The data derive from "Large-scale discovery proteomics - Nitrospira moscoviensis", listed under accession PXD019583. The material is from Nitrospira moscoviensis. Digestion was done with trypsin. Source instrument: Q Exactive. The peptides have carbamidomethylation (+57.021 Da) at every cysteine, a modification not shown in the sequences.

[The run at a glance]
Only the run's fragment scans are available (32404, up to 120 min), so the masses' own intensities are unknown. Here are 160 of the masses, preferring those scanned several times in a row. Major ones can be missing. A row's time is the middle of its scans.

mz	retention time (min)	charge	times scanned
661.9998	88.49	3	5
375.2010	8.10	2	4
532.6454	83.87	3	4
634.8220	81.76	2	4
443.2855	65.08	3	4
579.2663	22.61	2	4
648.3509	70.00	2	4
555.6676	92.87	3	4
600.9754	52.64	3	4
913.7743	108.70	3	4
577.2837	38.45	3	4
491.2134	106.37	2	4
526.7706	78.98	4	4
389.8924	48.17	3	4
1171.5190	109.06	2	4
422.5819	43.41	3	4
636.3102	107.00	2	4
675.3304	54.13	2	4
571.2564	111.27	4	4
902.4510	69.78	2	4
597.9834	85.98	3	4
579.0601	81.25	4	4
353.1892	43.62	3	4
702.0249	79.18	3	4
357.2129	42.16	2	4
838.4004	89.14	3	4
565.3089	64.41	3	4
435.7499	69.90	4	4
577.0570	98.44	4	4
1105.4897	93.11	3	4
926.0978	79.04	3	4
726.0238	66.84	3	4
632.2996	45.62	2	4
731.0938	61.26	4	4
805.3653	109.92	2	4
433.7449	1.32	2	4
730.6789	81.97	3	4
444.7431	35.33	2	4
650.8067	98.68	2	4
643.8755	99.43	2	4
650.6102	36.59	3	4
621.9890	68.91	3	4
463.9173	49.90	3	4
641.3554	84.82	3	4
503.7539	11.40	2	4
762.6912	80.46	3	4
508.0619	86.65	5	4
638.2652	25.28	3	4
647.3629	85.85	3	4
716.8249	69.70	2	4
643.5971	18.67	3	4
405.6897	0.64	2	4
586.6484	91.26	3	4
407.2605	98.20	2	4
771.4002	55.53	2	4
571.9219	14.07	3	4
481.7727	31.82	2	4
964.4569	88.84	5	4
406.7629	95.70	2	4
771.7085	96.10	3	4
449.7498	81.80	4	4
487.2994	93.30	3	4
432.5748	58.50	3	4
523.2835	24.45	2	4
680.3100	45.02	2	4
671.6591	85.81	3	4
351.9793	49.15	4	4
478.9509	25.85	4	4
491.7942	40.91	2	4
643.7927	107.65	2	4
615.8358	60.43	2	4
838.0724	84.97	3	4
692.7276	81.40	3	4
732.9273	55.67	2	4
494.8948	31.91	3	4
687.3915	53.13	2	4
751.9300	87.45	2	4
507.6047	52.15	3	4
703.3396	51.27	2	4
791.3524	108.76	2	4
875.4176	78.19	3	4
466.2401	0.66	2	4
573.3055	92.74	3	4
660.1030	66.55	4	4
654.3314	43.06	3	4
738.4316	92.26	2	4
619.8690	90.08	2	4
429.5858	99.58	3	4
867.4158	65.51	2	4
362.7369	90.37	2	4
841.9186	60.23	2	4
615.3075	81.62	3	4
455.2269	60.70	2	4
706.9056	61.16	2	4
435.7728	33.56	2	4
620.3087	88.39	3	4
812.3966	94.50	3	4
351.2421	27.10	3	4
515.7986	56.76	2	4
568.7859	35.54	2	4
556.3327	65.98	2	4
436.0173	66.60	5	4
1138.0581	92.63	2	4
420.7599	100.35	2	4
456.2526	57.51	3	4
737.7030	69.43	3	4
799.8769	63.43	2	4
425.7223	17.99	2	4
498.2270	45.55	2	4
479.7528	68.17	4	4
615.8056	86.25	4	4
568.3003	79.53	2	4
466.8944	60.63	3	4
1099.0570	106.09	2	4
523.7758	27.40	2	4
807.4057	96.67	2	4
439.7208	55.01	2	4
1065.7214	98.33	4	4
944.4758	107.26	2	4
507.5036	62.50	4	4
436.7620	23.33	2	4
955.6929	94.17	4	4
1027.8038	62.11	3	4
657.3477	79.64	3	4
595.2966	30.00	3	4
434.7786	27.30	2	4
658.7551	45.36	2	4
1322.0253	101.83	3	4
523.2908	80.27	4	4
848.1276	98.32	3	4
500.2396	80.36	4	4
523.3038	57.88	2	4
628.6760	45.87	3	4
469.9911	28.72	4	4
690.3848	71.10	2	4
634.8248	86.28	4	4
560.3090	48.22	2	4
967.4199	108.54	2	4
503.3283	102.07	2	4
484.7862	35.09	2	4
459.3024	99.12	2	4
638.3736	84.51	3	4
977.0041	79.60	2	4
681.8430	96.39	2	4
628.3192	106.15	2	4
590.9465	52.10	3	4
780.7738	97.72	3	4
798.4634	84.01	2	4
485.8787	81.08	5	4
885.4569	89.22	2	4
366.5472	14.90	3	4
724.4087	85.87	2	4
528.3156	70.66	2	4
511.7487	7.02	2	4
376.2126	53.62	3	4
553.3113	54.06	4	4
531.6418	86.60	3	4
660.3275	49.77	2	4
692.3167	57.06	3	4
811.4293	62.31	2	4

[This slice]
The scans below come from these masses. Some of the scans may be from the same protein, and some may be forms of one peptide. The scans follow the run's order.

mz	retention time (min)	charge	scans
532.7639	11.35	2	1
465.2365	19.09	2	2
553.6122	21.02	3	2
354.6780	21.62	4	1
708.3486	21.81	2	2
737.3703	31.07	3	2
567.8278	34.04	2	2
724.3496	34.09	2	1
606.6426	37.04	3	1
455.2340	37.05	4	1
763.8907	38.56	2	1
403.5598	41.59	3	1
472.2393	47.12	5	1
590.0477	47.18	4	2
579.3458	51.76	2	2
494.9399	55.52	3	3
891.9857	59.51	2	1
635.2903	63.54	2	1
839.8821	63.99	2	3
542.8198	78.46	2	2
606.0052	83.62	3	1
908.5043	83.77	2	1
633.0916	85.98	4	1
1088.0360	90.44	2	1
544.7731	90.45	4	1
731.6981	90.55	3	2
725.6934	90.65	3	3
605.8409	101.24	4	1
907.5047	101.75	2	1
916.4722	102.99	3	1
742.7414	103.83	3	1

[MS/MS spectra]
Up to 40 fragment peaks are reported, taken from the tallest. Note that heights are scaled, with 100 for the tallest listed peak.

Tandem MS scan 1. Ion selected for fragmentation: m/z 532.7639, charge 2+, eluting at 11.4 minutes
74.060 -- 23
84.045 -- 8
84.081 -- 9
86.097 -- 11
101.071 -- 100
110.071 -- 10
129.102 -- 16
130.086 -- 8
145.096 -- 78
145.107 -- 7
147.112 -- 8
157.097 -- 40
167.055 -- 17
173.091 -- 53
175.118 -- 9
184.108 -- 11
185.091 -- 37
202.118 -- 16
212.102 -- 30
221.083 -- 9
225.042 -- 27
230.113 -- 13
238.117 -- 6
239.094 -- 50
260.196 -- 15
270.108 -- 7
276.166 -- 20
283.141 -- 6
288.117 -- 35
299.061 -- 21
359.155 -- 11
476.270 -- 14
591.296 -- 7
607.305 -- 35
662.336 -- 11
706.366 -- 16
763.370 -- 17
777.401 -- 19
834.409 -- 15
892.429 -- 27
Possible identities:
* TADAVTTETR - 99%
Assignments: y1 (175.12), y2 (276.17), y5 (607.31), y6 (706.37), y7 (777.40), y8 (892.43), b2 (173.09), b3 (288.12), b4 (359.16), b3-H2O (270.11), a1 (74.06), a2 (145.10), imm. E-H2O (84.05)

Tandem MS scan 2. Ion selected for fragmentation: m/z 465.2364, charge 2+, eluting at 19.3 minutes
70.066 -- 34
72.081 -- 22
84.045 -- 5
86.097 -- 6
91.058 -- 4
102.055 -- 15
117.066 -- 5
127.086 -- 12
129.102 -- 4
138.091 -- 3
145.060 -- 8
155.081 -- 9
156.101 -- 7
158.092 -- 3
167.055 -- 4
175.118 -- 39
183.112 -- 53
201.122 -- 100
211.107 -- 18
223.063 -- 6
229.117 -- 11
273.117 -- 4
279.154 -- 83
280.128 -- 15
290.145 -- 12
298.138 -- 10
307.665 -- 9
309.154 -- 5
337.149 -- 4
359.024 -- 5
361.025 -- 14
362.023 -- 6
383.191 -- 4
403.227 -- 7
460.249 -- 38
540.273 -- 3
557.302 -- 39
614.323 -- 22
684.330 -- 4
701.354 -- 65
Possible identities:
* EVSGPGLDR - 99%
Assignments: y1 (175.12), y2 (290.15), y3 (403.23), y4 (460.25), y5 (557.30), y5++ (279.15), y6 (614.32), y6++ (307.67), y7 (701.35), b2 (229.12), y1-NH3 (158.09), y2-NH3 (273.12), y5-NH3 (540.27), y7-NH3 (684.33), b2-H2O (211.11), b3-H2O (298.14), a1 (102.06), a2 (201.12), int(SG-CO) (117.07), int(GP-CO) (127.09), int(SG) (145.06), int(GP) (155.08), int(PGLD) (383.19), imm. P (70.07), imm. V (72.08), imm. E-H2O (84.05), imm. L/I (86.10)

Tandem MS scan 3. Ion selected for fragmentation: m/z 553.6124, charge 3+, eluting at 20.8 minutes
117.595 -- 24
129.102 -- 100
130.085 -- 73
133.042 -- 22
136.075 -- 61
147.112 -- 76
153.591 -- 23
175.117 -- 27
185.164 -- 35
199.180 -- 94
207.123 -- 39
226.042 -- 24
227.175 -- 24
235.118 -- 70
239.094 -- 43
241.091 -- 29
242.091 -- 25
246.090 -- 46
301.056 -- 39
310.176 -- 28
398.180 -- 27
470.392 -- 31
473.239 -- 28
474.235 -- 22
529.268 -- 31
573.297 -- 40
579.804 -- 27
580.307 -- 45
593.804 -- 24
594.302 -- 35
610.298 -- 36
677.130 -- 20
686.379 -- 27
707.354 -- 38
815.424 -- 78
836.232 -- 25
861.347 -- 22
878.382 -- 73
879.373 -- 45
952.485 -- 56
Possible identities:
* SRETVIEHPHYYK - 99%
Assignments: y1 (147.11), y2 (310.18), y3 (473.24), y4 (610.30), y5 (707.35), b4 (474.24), b5 (573.30), b6 (686.38), b7 (815.42), b8 (952.49), b10++ (593.80), y1-H2O (129.10), y1-NH3 (130.09), int(PHY) (398.18), imm. Y (136.08), b10++ isotope (594.30)

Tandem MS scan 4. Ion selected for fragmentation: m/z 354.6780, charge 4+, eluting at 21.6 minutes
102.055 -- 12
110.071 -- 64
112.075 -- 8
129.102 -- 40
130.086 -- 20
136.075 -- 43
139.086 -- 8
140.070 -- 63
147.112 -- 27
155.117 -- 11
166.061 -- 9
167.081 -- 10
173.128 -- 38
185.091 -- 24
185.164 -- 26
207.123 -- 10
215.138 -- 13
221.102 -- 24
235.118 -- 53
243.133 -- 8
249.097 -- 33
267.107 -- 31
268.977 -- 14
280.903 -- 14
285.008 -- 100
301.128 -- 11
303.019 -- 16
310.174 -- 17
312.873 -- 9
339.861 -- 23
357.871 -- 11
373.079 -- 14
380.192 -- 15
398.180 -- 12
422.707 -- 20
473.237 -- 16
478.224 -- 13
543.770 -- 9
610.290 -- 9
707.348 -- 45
Relative to scan 3, this peptide measures about 243.13 Da lighter. The peaks in common include scan 3's y1, y2, y3, y4 and y5.
Possible identities:
* ETVIEHPHYYK - 99%
Assignments: y1 (147.11), y2 (310.17), y3 (473.24), y4 (610.29), y5 (707.35), y6++ (422.71), y8++ (543.77), y1-H2O (129.10), y1-NH3 (130.09), y7-H2O++ (478.22), a1 (102.06), int(IEH) (380.19), int(PHY) (398.18), imm. H (110.07), imm. Y (136.08)

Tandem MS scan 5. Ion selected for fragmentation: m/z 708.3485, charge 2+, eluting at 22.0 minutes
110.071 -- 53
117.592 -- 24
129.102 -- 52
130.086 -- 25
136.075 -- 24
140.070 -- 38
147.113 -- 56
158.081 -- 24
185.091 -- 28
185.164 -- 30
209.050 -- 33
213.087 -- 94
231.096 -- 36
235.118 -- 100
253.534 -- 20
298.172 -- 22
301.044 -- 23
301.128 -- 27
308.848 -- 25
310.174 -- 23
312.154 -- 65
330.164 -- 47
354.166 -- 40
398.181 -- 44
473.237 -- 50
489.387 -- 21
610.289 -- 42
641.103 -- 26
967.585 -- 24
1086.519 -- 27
The same neutral mass as scan 4, at another charge and at about the same time. Recurring here: scan 4's y1, y2, y3 and y4.
Possible identities:
* ETVIEHPHYYK - 99%
Assignments: y1 (147.11), y2 (310.17), y3 (473.24), y4 (610.29), b2 (231.10), b3 (330.16), y1-H2O (129.10), y1-NH3 (130.09), b2-H2O (213.09), b3-H2O (312.15), int(HP) (235.12), int(HY) (301.13), int(PHY) (398.18), imm. H (110.07), imm. Y (136.08)

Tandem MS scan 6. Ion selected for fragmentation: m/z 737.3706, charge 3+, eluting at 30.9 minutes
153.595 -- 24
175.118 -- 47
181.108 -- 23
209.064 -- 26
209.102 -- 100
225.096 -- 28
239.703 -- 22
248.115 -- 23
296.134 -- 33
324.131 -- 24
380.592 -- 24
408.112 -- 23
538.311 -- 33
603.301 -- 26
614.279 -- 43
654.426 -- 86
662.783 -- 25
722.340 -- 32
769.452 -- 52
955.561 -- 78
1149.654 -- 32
Possible identities:
* HASHAVGAGSADGHSVDAPVLVR - 90%
Assignments: y1 (175.12), y6 (654.43), y7 (769.45), y9 (955.56), b2 (209.10), b3 (296.13), b6 (603.30), b15-H2O++ (662.78), a2 (181.11), int(SH) (225.10)

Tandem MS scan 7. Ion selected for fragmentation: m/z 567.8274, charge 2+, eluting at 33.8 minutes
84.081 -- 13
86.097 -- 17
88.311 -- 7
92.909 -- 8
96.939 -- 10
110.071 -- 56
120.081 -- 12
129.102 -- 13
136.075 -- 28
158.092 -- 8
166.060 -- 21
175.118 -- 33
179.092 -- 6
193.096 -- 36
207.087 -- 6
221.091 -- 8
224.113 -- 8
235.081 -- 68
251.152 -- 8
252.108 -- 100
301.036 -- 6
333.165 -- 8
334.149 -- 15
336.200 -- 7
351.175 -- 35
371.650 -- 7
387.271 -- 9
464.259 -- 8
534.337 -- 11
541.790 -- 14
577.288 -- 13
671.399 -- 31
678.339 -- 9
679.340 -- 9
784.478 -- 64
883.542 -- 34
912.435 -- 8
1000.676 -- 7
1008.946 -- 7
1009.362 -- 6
Possible identities:
* NHVIHFLVR - 99%
Assignments: y1 (175.12), y3 (387.27), y4 (534.34), y5 (671.40), y5++ (336.20), y6 (784.48), y7 (883.54), b2 (252.11), b3 (351.18), b4 (464.26), y1-NH3 (158.09), b2-NH3 (235.08), b3-H2O (333.17), b3-NH3 (334.15), a2 (224.11), imm. L/I (86.10), imm. H (110.07), imm. F (120.08)

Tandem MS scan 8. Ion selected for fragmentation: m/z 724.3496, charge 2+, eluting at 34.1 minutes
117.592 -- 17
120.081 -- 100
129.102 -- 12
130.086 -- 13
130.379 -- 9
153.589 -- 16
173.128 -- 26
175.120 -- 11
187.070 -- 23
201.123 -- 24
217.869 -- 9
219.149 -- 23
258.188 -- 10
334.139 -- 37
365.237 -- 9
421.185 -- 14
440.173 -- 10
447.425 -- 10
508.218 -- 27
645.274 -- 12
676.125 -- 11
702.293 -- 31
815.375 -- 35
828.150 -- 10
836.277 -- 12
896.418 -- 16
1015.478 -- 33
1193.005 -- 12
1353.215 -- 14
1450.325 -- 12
Possible identities:
* GEFVTVIGHSGCGK - 99%
Assignments: y4 (421.19), y5 (508.22), y6 (645.27), y7 (702.29), y8 (815.38), b2 (187.07), b3 (334.14), y1-H2O (129.10), y1-NH3 (130.09), int(VT-CO) (173.13), int(VT) (201.12), imm. F (120.08)

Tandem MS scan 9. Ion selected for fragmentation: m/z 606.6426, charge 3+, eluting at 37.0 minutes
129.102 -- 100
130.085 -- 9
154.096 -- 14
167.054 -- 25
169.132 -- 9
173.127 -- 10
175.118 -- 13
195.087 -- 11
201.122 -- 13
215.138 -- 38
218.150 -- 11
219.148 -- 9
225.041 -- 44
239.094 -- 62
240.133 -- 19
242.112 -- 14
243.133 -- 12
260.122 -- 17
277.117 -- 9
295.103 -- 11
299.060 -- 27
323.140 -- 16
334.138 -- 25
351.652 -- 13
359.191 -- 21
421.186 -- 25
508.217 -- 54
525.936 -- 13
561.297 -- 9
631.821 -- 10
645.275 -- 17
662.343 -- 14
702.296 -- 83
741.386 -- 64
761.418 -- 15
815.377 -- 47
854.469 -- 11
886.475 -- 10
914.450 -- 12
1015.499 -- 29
Compared with scan 8, this peptide measures about 370.22 Da heavier. Recurring here: scan 8's y4, y5, y6, y7 and y8.
Possible identities:
* IEKGEFVTVIGHSGCGK - 99%
Assignments: y4 (421.19), y5 (508.22), y6 (645.28), y6++ (323.14), y7 (702.30), y7++ (351.65), y8 (815.38), y9 (914.45), y10 (1015.50), y15+++ (525.94), b2 (243.13), y1-H2O (129.10), y1-NH3 (130.09), a2 (215.14), int(GEF) (334.14)

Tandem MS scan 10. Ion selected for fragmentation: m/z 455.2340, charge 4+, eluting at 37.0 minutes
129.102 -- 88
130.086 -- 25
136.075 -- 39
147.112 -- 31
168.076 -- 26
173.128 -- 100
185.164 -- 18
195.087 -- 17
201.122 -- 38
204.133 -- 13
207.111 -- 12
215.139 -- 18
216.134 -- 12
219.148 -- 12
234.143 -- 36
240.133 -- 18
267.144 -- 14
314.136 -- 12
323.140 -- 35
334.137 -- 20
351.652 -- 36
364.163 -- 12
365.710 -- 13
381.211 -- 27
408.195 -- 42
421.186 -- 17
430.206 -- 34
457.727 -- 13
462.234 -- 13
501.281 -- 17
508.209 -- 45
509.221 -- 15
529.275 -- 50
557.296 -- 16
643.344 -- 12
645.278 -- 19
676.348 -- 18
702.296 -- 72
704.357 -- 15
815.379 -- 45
Same neutral mass as scan 9, in a different charge state and at about the same time. Recurring here: that scan's y4, y6, y6++, y7, y7++ and y8.
Possible identities:
* IEKGEFVTVIGHSGCGK - 99%
Assignments: y1 (147.11), y2 (204.13), y3 (364.16), y4 (421.19), y6 (645.28), y6++ (323.14), y7 (702.30), y7++ (351.65), y8 (815.38), y8++ (408.20), y9++ (457.73), b5 (557.30), b6 (704.36), y1-H2O (129.10), y1-NH3 (130.09), y6-H2O++ (314.14), a2 (215.14), int(VT-CO) (173.13), int(GH) (195.09), int(VT) (201.12), int(GEF) (334.14), int(KGEF) (462.23)

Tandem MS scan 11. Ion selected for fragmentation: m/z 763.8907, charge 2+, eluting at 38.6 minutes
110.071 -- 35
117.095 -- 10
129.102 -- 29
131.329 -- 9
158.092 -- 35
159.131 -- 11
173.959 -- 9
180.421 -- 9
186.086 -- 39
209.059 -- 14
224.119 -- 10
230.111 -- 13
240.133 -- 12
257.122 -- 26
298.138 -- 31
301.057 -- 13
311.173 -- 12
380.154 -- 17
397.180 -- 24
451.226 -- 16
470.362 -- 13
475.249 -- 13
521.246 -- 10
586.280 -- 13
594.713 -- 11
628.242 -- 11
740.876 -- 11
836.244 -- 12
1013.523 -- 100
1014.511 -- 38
Possible identities:
* NAAGTVPAELQAGEAK - 90%
Assignments: y5 (475.25), y10 (1013.52), b2 (186.09), b3 (257.12), y1-H2O (129.10), y6-NH3 (586.28), b5-H2O (397.18), a2 (158.09), int(PAE) (298.14)

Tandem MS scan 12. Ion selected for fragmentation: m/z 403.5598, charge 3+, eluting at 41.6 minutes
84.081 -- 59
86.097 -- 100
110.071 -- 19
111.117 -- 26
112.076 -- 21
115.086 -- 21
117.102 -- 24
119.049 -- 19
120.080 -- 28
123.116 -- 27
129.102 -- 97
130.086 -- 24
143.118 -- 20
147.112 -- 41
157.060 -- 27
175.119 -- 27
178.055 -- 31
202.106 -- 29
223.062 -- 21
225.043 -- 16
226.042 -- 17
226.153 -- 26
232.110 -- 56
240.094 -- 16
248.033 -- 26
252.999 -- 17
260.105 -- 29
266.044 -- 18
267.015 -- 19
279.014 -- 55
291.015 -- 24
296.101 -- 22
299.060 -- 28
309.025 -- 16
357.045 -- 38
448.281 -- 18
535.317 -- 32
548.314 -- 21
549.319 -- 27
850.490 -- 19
Possible identities:
* VCVFKDVTIK - 90%
Assignments: y1 (147.11), y7 (850.49), b2 (260.11), y1-H2O (129.10), y1-NH3 (130.09), a2 (232.11), imm. K-NH3 (84.08), imm. L/I (86.10), imm. F (120.08)

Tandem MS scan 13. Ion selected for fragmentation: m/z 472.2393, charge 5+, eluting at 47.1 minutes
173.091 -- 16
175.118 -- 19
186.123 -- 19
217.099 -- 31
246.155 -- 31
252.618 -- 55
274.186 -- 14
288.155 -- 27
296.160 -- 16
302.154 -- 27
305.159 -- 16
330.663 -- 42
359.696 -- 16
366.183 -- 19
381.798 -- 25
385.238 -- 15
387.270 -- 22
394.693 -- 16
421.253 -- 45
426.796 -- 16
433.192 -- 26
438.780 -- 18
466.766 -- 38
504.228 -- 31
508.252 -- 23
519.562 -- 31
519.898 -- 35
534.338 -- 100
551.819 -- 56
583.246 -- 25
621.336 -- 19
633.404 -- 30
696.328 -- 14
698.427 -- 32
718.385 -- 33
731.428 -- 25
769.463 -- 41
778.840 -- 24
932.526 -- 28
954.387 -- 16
Possible identities:
* HASHAVGAGSADGHSVDAPVLVRF - 90%
Assignments: y3 (421.25), y4 (534.34), y5 (633.40), y10++ (551.82), b4 (433.19), b4++ (217.10), b5 (504.23), b5++ (252.62), b6++ (302.15), b7++ (330.66), b8++ (366.18), b9++ (394.69), b17++ (778.84), b17+++ (519.56), y2-NH3 (305.16), b17+++ isotope (519.90)
Likely also present: HTASGELPLFDAR, charge 3, m/z 471.91; its peaks: y1 (175.12), y2 (246.16), y4 (508.25), b6 (583.25), y5 (621.34), b7 (696.33), y6 (718.39)

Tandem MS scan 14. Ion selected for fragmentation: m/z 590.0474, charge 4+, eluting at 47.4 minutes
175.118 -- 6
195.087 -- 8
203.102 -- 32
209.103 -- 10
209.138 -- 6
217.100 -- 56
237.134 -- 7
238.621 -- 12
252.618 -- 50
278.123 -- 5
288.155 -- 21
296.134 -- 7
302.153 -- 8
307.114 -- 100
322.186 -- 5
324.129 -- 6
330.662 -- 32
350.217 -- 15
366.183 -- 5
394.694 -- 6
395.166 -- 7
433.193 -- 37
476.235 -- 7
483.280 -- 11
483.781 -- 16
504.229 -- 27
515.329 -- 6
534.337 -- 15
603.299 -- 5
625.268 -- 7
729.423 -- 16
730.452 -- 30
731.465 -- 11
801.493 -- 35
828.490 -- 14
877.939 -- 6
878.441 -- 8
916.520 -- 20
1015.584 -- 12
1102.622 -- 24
The same neutral mass as scan 13, at another charge and at about the same time. The peaks in common include that scan's b4++, b5, b5++, b6++, b7++, b8++, b9++ and y4.
Possible identities:
* HASHAVGAGSADGHSVDAPVLVRF - 99%
Assignments: y2 (322.19), y4 (534.34), y6 (730.45), y7 (801.49), y8 (916.52), y9 (1015.58), y10 (1102.62), y18++ (877.94), b2 (209.10), b3 (296.13), b4 (433.19), b4++ (217.10), b5 (504.23), b5++ (252.62), b6 (603.30), b6++ (302.15), b7++ (330.66), b8++ (366.18), b9++ (394.69), b3-H2O (278.12), a5 (476.24), int(GH) (195.09), y18++ isotope (878.44)
Likely also present: VLHVVDVAGLR, charge 2, m/z 589.35; its peaks: y1 (175.12), b3 (350.22), y5 (515.33), y7 (729.42), y8 (828.49)

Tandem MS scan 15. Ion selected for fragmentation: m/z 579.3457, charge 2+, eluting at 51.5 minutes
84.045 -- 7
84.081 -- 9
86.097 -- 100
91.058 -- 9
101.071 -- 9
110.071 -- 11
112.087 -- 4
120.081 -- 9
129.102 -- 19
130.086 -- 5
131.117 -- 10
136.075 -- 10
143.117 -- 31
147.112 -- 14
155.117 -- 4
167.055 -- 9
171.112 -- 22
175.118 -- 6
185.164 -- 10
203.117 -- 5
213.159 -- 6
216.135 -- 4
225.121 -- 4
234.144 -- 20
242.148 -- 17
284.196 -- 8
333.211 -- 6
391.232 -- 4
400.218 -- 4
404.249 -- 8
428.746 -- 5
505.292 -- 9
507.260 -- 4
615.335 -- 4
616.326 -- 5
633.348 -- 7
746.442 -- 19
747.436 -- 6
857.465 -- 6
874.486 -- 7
Possible identities:
* GLLQLQTAVSK - 99%
Assignments: y1 (147.11), y2 (234.14), y3 (333.21), y4 (404.25), y5 (505.29), y6 (633.35), y7 (746.44), y8 (874.49), b2 (171.11), b3 (284.20), y1-H2O (129.10), y1-NH3 (130.09), y2-H2O (216.14), y6-H2O (615.34), y6-NH3 (616.33), y8-NH3 (857.47), y8-H2O++ (428.75), a2 (143.12), int(LQ) (242.15), int(QTAV) (400.22), imm. Q-NH3 (84.05), imm. K-NH3 (84.08), imm. L/I (86.10), imm. Q (101.07)

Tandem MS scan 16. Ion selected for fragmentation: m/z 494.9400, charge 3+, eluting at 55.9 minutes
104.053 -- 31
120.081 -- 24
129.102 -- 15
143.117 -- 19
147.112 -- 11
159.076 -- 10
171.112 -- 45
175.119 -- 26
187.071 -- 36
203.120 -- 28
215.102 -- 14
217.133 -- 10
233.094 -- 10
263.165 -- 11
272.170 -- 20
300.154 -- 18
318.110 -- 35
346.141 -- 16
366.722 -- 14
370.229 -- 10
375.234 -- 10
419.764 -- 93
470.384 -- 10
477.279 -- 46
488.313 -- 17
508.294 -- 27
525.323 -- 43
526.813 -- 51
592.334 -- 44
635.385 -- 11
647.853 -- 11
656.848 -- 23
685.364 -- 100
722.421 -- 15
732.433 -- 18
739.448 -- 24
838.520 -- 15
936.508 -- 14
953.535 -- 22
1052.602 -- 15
Possible identities:
* IGEMVDVTIPRPR - 99%
Assignments: y1 (175.12), y2 (272.17), y4 (525.32), y4++ (263.17), y6 (739.45), y6++ (370.23), y7 (838.52), y7++ (419.76), y8 (953.54), y8++ (477.28), y9 (1052.60), y9++ (526.81), y10++ (592.33), y11++ (656.85), y12++ (685.36), b2 (171.11), b3 (300.15), y4-NH3 (508.29), y6-NH3 (722.42), y8-NH3 (936.51), y11-H2O++ (647.85), a2 (143.12), int(GE-CO) (159.08), int(GE) (187.07), int(VD) (215.10), int(GEM) (318.11), int(MVD) (346.14), imm. M (104.05)

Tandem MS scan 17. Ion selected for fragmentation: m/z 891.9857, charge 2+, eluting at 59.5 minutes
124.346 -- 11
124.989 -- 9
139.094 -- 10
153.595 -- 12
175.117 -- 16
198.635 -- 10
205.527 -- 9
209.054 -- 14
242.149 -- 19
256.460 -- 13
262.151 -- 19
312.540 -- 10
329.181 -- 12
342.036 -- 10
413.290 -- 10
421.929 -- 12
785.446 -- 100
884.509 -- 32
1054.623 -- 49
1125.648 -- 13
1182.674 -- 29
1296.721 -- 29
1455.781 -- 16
Possible identities:
* AAVSSANGAGLVPVVVESR - 99%
Assignments: y1 (175.12), y2 (262.15), y7 (785.45), y8 (884.51), y10 (1054.62), y11 (1125.65), y12 (1182.67), y13 (1296.72), b3 (242.15), b4 (329.18)

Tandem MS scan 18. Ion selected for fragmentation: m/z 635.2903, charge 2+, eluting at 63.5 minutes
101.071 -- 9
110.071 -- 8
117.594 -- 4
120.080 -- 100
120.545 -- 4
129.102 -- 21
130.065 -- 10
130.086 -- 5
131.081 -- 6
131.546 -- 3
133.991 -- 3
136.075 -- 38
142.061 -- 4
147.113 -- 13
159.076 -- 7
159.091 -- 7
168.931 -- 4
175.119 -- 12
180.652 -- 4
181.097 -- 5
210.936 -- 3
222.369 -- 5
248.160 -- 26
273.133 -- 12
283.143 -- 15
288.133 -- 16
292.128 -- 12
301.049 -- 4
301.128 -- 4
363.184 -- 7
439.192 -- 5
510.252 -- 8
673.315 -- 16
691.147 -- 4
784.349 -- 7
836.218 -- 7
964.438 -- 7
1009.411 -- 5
Possible identities:
* GTFYQYFDTK - 99%
Assignments: y1 (147.11), y2 (248.16), y3 (363.18), y4 (510.25), y5 (673.32), y7 (964.44), b2 (159.08), y1-H2O (129.10), y1-NH3 (130.09), y6-NH3 (784.35), b3-H2O (288.13), a2 (131.08), int(YQ) (292.13), imm. Q (101.07), imm. F (120.08), imm. Y (136.08)

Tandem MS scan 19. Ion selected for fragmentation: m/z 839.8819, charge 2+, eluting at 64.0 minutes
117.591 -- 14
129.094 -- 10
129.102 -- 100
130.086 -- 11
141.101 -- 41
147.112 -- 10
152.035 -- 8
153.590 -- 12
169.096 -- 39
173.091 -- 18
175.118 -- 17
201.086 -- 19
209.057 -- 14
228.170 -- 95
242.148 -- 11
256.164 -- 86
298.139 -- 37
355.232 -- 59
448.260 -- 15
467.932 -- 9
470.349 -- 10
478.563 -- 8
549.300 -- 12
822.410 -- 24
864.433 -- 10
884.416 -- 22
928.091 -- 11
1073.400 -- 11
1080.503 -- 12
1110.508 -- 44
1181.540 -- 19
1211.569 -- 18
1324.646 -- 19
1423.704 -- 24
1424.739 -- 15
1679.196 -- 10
Possible identities:
* AEPAETEESWTGMIK - 99%
Assignments: y1 (147.11), y4 (448.26), y5 (549.30), y7 (822.41), y9 (1080.50), y10 (1181.54), b2 (201.09), b3 (298.14), y1-H2O (129.10), y1-NH3 (130.09), a2 (173.09)

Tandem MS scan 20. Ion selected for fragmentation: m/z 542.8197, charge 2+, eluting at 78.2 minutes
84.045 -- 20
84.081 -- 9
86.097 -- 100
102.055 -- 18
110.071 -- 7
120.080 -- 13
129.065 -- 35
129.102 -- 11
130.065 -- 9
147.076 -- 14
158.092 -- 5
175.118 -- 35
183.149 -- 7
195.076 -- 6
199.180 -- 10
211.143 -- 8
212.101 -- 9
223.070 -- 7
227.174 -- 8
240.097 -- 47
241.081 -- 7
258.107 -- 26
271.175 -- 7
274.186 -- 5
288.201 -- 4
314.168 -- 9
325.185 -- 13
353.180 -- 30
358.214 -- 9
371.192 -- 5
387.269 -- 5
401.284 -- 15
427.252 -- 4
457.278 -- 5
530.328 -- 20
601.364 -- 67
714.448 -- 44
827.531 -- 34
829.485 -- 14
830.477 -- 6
Possible identities:
* EQLLAELLR - 99%
Assignments: y1 (175.12), y2 (288.20), y3 (401.28), y4 (530.33), y5 (601.36), y6 (714.45), y7 (827.53), b2 (258.11), b3 (371.19), y1-NH3 (158.09), y2-NH3 (271.18), b2-H2O (240.10), b2-NH3 (241.08), b3-H2O (353.18), a1 (102.06), int(LL-CO) (199.18), int(LL) (227.17), int(LAE) (314.17), int(LLAE) (427.25), imm. E-H2O (84.05), imm. L/I (86.10)

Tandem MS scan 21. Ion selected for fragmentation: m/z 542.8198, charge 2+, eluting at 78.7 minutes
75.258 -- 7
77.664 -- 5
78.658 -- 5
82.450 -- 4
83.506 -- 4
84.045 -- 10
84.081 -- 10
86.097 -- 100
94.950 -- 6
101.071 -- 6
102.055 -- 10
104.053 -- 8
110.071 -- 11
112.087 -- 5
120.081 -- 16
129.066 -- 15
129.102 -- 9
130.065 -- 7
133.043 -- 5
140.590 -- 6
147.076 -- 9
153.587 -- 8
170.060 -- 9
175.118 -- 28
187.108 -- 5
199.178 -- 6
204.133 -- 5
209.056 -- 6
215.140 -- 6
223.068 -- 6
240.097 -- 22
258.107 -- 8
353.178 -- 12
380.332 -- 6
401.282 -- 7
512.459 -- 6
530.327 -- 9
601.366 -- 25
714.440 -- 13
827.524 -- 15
The same precursor as scan 20 and at about the same time. The peaks in common include that scan's b2, y1, y3, y4, y5, y6 and y7.
Possible identities:
* EQLLAELLR - 99%
Assignments: y1 (175.12), y3 (401.28), y4 (530.33), y5 (601.37), y6 (714.44), y7 (827.52), b2 (258.11), b2-H2O (240.10), b3-H2O (353.18), a1 (102.06), imm. E-H2O (84.05), imm. L/I (86.10), imm. Q (101.07), imm. R-NH3 (112.09)

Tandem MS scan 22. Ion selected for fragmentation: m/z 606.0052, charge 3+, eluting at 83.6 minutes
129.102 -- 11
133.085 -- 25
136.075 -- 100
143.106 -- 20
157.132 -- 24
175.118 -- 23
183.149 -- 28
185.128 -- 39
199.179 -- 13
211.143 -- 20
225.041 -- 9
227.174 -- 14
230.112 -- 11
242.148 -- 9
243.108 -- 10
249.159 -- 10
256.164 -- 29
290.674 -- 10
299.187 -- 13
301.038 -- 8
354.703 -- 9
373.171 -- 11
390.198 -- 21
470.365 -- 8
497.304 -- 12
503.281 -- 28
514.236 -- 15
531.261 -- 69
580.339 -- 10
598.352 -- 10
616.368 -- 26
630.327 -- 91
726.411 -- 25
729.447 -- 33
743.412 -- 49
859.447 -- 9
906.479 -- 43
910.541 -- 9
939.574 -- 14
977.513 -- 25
Possible identities:
* LAALQTQLAYLVNQNR - 99%
Assignments: y1 (175.12), y4 (531.26), y5 (630.33), y6 (743.41), y7 (906.48), y8 (977.51), b2 (185.13), b3 (256.16), b5 (497.30), b6 (598.35), b7 (726.41), b9 (910.54), y4-NH3 (514.24), b6-H2O (580.34), a2 (157.13), int(QT) (230.11), int(LQ) (242.15), int(NQ) (243.11), imm. Y (136.08)

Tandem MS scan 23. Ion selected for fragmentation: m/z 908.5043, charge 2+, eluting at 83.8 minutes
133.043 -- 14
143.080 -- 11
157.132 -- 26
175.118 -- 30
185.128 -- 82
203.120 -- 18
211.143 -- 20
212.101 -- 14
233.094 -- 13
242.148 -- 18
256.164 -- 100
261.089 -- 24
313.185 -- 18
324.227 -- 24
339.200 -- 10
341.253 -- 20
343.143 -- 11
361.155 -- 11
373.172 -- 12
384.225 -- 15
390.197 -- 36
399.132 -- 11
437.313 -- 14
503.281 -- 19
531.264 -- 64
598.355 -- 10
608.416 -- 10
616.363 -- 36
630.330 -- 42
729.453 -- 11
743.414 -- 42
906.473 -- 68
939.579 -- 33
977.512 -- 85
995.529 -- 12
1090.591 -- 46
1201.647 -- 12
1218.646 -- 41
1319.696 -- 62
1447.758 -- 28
The same neutral mass as scan 22, in a different charge state and at about the same time. Shared peaks include that scan's b3, b6, y1, y4, y5, y6, y7 and y8.
Possible identities:
* LAALQTQLAYLVNQNR - 99%
Assignments: y1 (175.12), y4 (531.26), y5 (630.33), y6 (743.41), y7 (906.47), y8 (977.51), y9 (1090.59), y10 (1218.65), y11 (1319.70), y12 (1447.76), b2 (185.13), b3 (256.16), b6 (598.36), a2 (157.13), int(AA) (143.08), int(LQ) (242.15), int(ALQ) (313.19), int(AALQ) (384.23)
Likely also present: MECSLEEPLILINEK, charge 2, m/z 909.45; its peaks: b2 (261.09), y3 (390.20), y4 (503.28), y5 (616.36), y8 (939.58)

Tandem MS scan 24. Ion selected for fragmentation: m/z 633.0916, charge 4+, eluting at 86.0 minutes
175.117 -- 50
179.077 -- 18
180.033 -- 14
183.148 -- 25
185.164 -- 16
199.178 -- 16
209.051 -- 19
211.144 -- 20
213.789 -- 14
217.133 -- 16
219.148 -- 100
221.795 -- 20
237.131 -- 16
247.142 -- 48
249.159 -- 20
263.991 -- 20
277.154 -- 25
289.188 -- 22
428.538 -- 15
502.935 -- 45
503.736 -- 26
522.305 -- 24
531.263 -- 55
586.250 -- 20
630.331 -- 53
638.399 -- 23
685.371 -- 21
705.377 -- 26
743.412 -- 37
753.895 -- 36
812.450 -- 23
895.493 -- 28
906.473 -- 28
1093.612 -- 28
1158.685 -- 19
Against scan 23, this peptide measures about 713.34 Da heavier. The peaks in common include that scan's y1, y4, y5, y6 and y7.
Possible identities:
* QRADDKLAALQTQLAYLVNQNR - 90%
Assignments: y1 (175.12), y4 (531.26), y5 (630.33), y6 (743.41), y7 (906.47), b5 (586.25), b15++ (812.45)

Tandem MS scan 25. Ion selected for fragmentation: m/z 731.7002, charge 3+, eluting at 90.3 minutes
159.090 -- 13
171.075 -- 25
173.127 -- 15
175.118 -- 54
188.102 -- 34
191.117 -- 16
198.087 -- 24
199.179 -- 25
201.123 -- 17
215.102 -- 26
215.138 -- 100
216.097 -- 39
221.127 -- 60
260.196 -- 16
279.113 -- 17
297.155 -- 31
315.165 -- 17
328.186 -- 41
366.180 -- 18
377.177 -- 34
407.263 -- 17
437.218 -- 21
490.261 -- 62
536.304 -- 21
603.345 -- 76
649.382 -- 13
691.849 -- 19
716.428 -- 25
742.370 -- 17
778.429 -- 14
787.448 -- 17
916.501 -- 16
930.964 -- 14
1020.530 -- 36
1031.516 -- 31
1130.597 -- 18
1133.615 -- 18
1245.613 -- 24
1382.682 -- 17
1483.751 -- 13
Possible identities:
* NTVFM[Oxidation]VTHDVDEAILLSDR with an M+2 precursor - 90%
Assignments: y1 (175.12), y3 (377.18), y4 (490.26), y5 (603.35), y6 (716.43), y8 (916.50), y10 (1130.60), y12 (1382.68), y12++ (691.85), y13++ (742.37), b2 (216.10), b3 (315.17), b2-H2O (198.09), b3-H2O (297.16), a2 (188.10), int(TV-CO) (173.13), int(TV) (201.12), int(DV) (215.10)

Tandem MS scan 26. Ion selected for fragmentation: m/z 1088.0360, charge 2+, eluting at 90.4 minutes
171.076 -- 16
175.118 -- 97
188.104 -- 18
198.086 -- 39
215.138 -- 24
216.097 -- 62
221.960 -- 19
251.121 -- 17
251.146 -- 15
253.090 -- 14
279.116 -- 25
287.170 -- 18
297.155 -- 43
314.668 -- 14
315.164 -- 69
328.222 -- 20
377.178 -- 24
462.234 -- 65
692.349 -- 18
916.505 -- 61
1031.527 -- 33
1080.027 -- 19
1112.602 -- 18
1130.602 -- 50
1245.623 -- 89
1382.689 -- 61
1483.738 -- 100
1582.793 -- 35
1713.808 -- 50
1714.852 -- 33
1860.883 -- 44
Possible identities:
* NTVFMVTHDVDEAILLSDR - 99%
Assignments: y1 (175.12), y3 (377.18), y8 (916.51), y9 (1031.53), y10 (1130.60), y11 (1245.62), y12 (1382.69), y13 (1483.74), y14 (1582.79), y16 (1860.88), b2 (216.10), b3 (315.16), b4 (462.23), b6 (692.35), y10-H2O (1112.60), b2-H2O (198.09), b3-H2O (297.16), a2 (188.10), a3 (287.17), int(FM-CO) (251.12), int(HD) (253.09), int(FM) (279.12)

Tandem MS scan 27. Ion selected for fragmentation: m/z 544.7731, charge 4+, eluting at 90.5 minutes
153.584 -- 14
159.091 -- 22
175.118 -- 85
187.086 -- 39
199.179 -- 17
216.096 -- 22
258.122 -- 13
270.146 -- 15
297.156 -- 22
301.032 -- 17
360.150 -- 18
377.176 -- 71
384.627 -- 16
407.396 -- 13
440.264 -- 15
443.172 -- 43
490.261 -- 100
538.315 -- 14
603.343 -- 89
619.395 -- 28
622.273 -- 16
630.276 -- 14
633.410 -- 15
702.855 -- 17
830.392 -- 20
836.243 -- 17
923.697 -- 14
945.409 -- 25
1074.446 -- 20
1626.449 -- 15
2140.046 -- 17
Possible identities:
* NTVFMVTHDVDEAILLSDR with an M+1 precursor - 90%
Assignments: y1 (175.12), y3 (377.18), y4 (490.26), y5 (603.34), b2 (216.10), y3-NH3 (360.15), b3-H2O (297.16)

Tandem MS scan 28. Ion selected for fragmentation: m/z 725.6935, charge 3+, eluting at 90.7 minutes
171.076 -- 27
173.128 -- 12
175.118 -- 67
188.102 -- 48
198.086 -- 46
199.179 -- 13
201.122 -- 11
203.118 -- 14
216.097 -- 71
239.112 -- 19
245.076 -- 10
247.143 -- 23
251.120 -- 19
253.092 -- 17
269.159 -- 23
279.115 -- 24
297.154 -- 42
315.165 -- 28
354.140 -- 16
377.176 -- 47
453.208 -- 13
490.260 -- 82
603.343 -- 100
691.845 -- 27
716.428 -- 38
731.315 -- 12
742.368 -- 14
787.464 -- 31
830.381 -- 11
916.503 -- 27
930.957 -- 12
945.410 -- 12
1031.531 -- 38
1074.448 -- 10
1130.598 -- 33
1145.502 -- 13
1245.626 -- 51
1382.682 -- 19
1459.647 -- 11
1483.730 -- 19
The same neutral mass as scan 26, in a different charge state and at about the same time. Shared peaks include that scan's y1, y3, y8, y9, y10, y11, y12 and y13.
Possible identities:
* NTVFMVTHDVDEAILLSDR - 99%
Assignments: y1 (175.12), y3 (377.18), y4 (490.26), y5 (603.34), y6 (716.43), y7 (787.46), y8 (916.50), y9 (1031.53), y10 (1130.60), y11 (1245.63), y12 (1382.68), y12++ (691.85), y13 (1483.73), y13++ (742.37), y16++ (930.96), b2 (216.10), b3 (315.17), b13 (1459.65), b2-H2O (198.09), b3-H2O (297.15), a2 (188.10), int(TV-CO) (173.13), int(TV) (201.12), int(TH) (239.11), int(DE) (245.08), int(VF) (247.14), int(FM-CO) (251.12), int(HD) (253.09), int(FM) (279.12), int(THD) (354.14), int(VTHD) (453.21)

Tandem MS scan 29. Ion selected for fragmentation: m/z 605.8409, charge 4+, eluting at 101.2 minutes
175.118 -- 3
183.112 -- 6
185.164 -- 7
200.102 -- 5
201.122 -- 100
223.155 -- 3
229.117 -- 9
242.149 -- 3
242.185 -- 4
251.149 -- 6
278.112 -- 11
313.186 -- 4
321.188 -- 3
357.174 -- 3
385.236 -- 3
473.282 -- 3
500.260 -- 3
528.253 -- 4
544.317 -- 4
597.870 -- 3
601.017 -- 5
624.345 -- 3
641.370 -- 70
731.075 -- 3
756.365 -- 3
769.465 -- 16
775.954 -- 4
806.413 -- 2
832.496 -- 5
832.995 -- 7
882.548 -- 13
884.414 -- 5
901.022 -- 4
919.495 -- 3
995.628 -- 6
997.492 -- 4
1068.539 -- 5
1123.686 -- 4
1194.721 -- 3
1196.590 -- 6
Possible identities:
* DIYNIHLDQLAQLLKPALQGR with an M+1 precursor - 99%
Assignments: y1 (175.12), y4 (473.28), y5 (544.32), y6 (641.37), y6++ (321.19), y7 (769.47), y7++ (385.24), y8 (882.55), y9 (995.63), y10 (1123.69), y11 (1194.72), y11++ (597.87), y14++ (775.95), y15++ (832.50), y16++ (901.02), y16+++ (601.02), y19+++ (731.08), b2 (229.12), b6 (756.37), y6-NH3 (624.35), a2 (201.12), int(AQ) (200.10), int(IH-CO) (223.16), int(QL) (242.15), int(LK) (242.19), int(IH) (251.15), int(YN) (278.11), int(QLA) (313.19), int(LDQ) (357.17), int(YNIH) (528.25), y15++ isotope (833.00)

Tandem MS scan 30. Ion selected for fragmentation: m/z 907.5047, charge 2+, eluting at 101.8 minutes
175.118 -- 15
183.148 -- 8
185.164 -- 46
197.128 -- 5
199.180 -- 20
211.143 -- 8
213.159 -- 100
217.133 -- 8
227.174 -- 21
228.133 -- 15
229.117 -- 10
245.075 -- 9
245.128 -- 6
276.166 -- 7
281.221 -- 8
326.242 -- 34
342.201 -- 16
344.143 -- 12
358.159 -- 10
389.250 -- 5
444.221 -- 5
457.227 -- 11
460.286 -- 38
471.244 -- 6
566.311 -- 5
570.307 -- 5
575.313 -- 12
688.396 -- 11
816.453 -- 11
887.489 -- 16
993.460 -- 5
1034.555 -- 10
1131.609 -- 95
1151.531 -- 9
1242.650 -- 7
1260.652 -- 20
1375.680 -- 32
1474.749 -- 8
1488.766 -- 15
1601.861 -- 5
Possible identities:
* VLLLDEPFAQIDALTR - 99%
Assignments: y1 (175.12), y2 (276.17), y3 (389.25), y4 (460.29), y5 (575.31), y6 (688.40), y7 (816.45), y8 (887.49), y9 (1034.56), y10 (1131.61), y10++ (566.31), y11 (1260.65), y12 (1375.68), y13 (1488.77), b2 (213.16), b3 (326.24), y11-H2O (1242.65), a2 (185.16), int(LL-CO) (199.18), int(PF-CO) (217.13), int(LL) (227.17), int(LD) (229.12), int(DE) (245.08), int(PF) (245.13), int(LLD) (342.20), int(LDE) (358.16), int(PFAQ) (444.22), int(LLDE) (471.24)

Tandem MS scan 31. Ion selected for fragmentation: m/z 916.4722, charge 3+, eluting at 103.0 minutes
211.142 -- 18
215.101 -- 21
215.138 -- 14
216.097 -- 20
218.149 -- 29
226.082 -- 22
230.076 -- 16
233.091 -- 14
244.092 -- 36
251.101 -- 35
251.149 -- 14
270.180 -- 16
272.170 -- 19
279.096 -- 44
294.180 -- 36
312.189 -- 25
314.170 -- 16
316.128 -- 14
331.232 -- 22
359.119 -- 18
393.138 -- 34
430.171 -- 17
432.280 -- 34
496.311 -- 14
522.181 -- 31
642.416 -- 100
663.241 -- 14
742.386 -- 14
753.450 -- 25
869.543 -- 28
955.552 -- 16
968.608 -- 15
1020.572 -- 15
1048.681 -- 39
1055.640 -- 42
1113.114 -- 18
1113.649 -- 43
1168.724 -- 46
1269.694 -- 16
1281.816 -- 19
Possible identities:
* YDNEWEGVSFTHLLSVVQPLTLAK with an M+1 precursor - 99%
Assignments: y2 (218.15), y3 (331.23), y4 (432.28), y6 (642.42), y8 (869.54), y9 (968.61), y10 (1055.64), y11 (1168.72), y12 (1281.82), y18++ (955.55), y20++ (1113.11), b2 (279.10), b3 (393.14), b4 (522.18), y7-NH3 (753.45), a2 (251.10), int(PL) (211.14), int(LT) (215.14), int(NE-CO) (216.10), int(NE-H2O) (226.08), int(DN) (230.08), int(NE) (244.09), int(HL) (251.15), int(PLT-H2O) (294.18), int(PLT) (312.19), int(EW) (316.13), int(DNE) (359.12), int(NEW) (430.17), int(PLTLA) (496.31)

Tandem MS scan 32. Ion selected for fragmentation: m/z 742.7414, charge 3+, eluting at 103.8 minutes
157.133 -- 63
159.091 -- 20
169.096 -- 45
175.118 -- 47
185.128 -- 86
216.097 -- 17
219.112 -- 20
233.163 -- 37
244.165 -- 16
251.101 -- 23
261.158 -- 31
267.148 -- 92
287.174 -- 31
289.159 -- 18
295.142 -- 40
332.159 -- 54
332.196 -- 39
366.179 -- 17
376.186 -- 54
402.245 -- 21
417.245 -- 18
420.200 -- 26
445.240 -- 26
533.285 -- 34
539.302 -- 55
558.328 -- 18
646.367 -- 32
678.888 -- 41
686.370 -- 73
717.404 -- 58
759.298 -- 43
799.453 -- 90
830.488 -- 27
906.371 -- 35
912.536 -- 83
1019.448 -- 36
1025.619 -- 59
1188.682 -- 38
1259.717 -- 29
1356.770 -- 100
Possible identities:
* LAFFLDYPAYLLLFHQVR - 99%
Assignments: y1 (175.12), y3 (402.25), y4 (539.30), y5 (686.37), y6 (799.45), y7 (912.54), y8 (1025.62), y9 (1188.68), y10 (1259.72), y11 (1356.77), y11++ (678.89), b2 (185.13), b3 (332.20), a2 (157.13), int(PA) (169.10), int(AF) (219.11), int(FL-CO) (233.16), int(FL) (261.16), int(FF-CO) (267.15), int(FF) (295.14), int(YPA) (332.16), int(AFF) (366.18), int(FLD) (376.19), int(PAYL) (445.24), int(PAYLL) (558.33)
Likely also present: HNYSQEFLYNTLAILMGGR, charge 3, m/z 743.04; its peaks: y3 (289.16), y4 (420.20), y5 (533.29), y6 (646.37), y7 (717.40), b6 (759.30), y8 (830.49), b7 (906.37), b8 (1019.45)

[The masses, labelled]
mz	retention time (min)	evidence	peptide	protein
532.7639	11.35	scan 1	TADAVTTETR	Uncharacterized protein (A0A0K2GBX7)
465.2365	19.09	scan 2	EVSGPGLDR	ABC transporter, ATP-binding protein NrtD (A0A0K2G9Q5)
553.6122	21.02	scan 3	SRETVIEHPHYYK	ABC transporter, ATP-binding protein NrtD (A0A0K2G9Q5)
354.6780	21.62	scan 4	ETVIEHPHYYK	ABC transporter, ATP-binding protein NrtD (A0A0K2G9Q5)
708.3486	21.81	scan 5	ETVIEHPHYYK	ABC transporter, ATP-binding protein NrtD (A0A0K2G9Q5)
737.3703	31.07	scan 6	HASHAVGAGSADGHSVDAPVLVR	ABC transporter, ATP-binding protein NrtD (A0A0K2G9Q5)
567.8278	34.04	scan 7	NHVIHFLVR	ABC transporter, ATP-binding protein NrtD (A0A0K2G9Q5)
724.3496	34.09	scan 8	GEFVTVIGHSGCGK	ABC transporter, ATP-binding protein NrtD (A0A0K2G9Q5)
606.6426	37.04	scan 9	IEKGEFVTVIGHSGCGK	ABC transporter, ATP-binding protein NrtD (A0A0K2G9Q5)
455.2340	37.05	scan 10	IEKGEFVTVIGHSGCGK	ABC transporter, ATP-binding protein NrtD (A0A0K2G9Q5)
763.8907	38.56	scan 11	NAAGTVPAELQAGEAK	Putative Cytochrome c (A0A0K2GAE6)
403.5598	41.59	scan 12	VCVFKDVTIK	ABC transporter, ATP-binding protein NrtD (A0A0K2G9Q5)
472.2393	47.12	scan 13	HASHAVGAGSADGHSVDAPVLVRF	ABC transporter, ATP-binding protein NrtD (A0A0K2G9Q5)
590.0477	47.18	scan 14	HASHAVGAGSADGHSVDAPVLVRF	ABC transporter, ATP-binding protein NrtD (A0A0K2G9Q5)
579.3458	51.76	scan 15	GLLQLQTAVSK	HTH tetR-type domain-containing protein (A0A0K2GH27)
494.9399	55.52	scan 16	IGEMVDVTIPRPR	ABC transporter, ATP-binding protein NrtD (A0A0K2G9Q5)
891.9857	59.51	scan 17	AAVSSANGAGLVPVVVESR	HTH tetR-type domain-containing protein (A0A0K2GH27)
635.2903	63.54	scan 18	GTFYQYFDTK	HTH tetR-type domain-containing protein (A0A0K2GH27)
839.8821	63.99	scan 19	AEPAETEESWTGMIK	Uncharacterized protein (A0A0K2GBX7)
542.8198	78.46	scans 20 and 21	EQLLAELLR	HTH tetR-type domain-containing protein (A0A0K2GH27)
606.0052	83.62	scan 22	LAALQTQLAYLVNQNR	Uncharacterized protein (A0A0K2GBX7)
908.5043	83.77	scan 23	LAALQTQLAYLVNQNR	Uncharacterized protein (A0A0K2GBX7)
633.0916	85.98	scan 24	QRADDKLAALQTQLAYLVNQNR	Uncharacterized protein (A0A0K2GBX7)
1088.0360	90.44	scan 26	NTVFMVTHDVDEAILLSDR	ABC transporter, ATP-binding protein NrtD (A0A0K2G9Q5)
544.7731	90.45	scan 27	NTVFMVTHDVDEAILLSDR with an M+1 precursor	ABC transporter, ATP-binding protein NrtD (A0A0K2G9Q5)
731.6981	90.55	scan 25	NTVFM[Oxidation]VTHDVDEAILLSDR with an M+2 precursor	ABC transporter, ATP-binding protein NrtD (A0A0K2G9Q5)
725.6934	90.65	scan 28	NTVFMVTHDVDEAILLSDR	ABC transporter, ATP-binding protein NrtD (A0A0K2G9Q5)
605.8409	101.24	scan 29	DIYNIHLDQLAQLLKPALQGR with an M+1 precursor	HTH tetR-type domain-containing protein (A0A0K2GH27)
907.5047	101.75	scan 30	VLLLDEPFAQIDALTR	ABC transporter, ATP-binding protein NrtD (A0A0K2G9Q5)
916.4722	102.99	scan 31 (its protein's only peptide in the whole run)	YDNEWEGVSFTHLLSVVQPLTLAK with an M+1 precursor	yuiH (rests on one peptide)
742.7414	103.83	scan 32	LAFFLDYPAYLLLFHQVR	HTH tetR-type domain-containing protein (A0A0K2GH27)

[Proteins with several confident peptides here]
- Scans 1, 19, 22, 23 and 24: 4 peptides of Uncharacterized protein (NITMOv2_2039, A0A0K2GBX7). These scans cover residues 61-70, 85-106 and 203-217 of its 229 residues.
- Scans 2, 3, 4, 5, 6, 7, 8, 9, 10, 12, 13, 14, 16, 25, 26, 27, 28 and 30: 12 peptides of ABC transporter, ATP-binding protein NrtD (NITMOv2_1273, A0A0K2G9Q5). These scans cover residues 22-48, 72-80, 159-174, 190-208, 220-245 and 248-280 of its 280 residues.
- Scans 15, 17, 18, 20, 21, 29 and 32: 6 peptides of HTH tetR-type domain-containing protein (NITMOv2_3878, A0A0K2GH27). These scans cover residues 55-73, 85-132 and 136-156 of its 209 residues.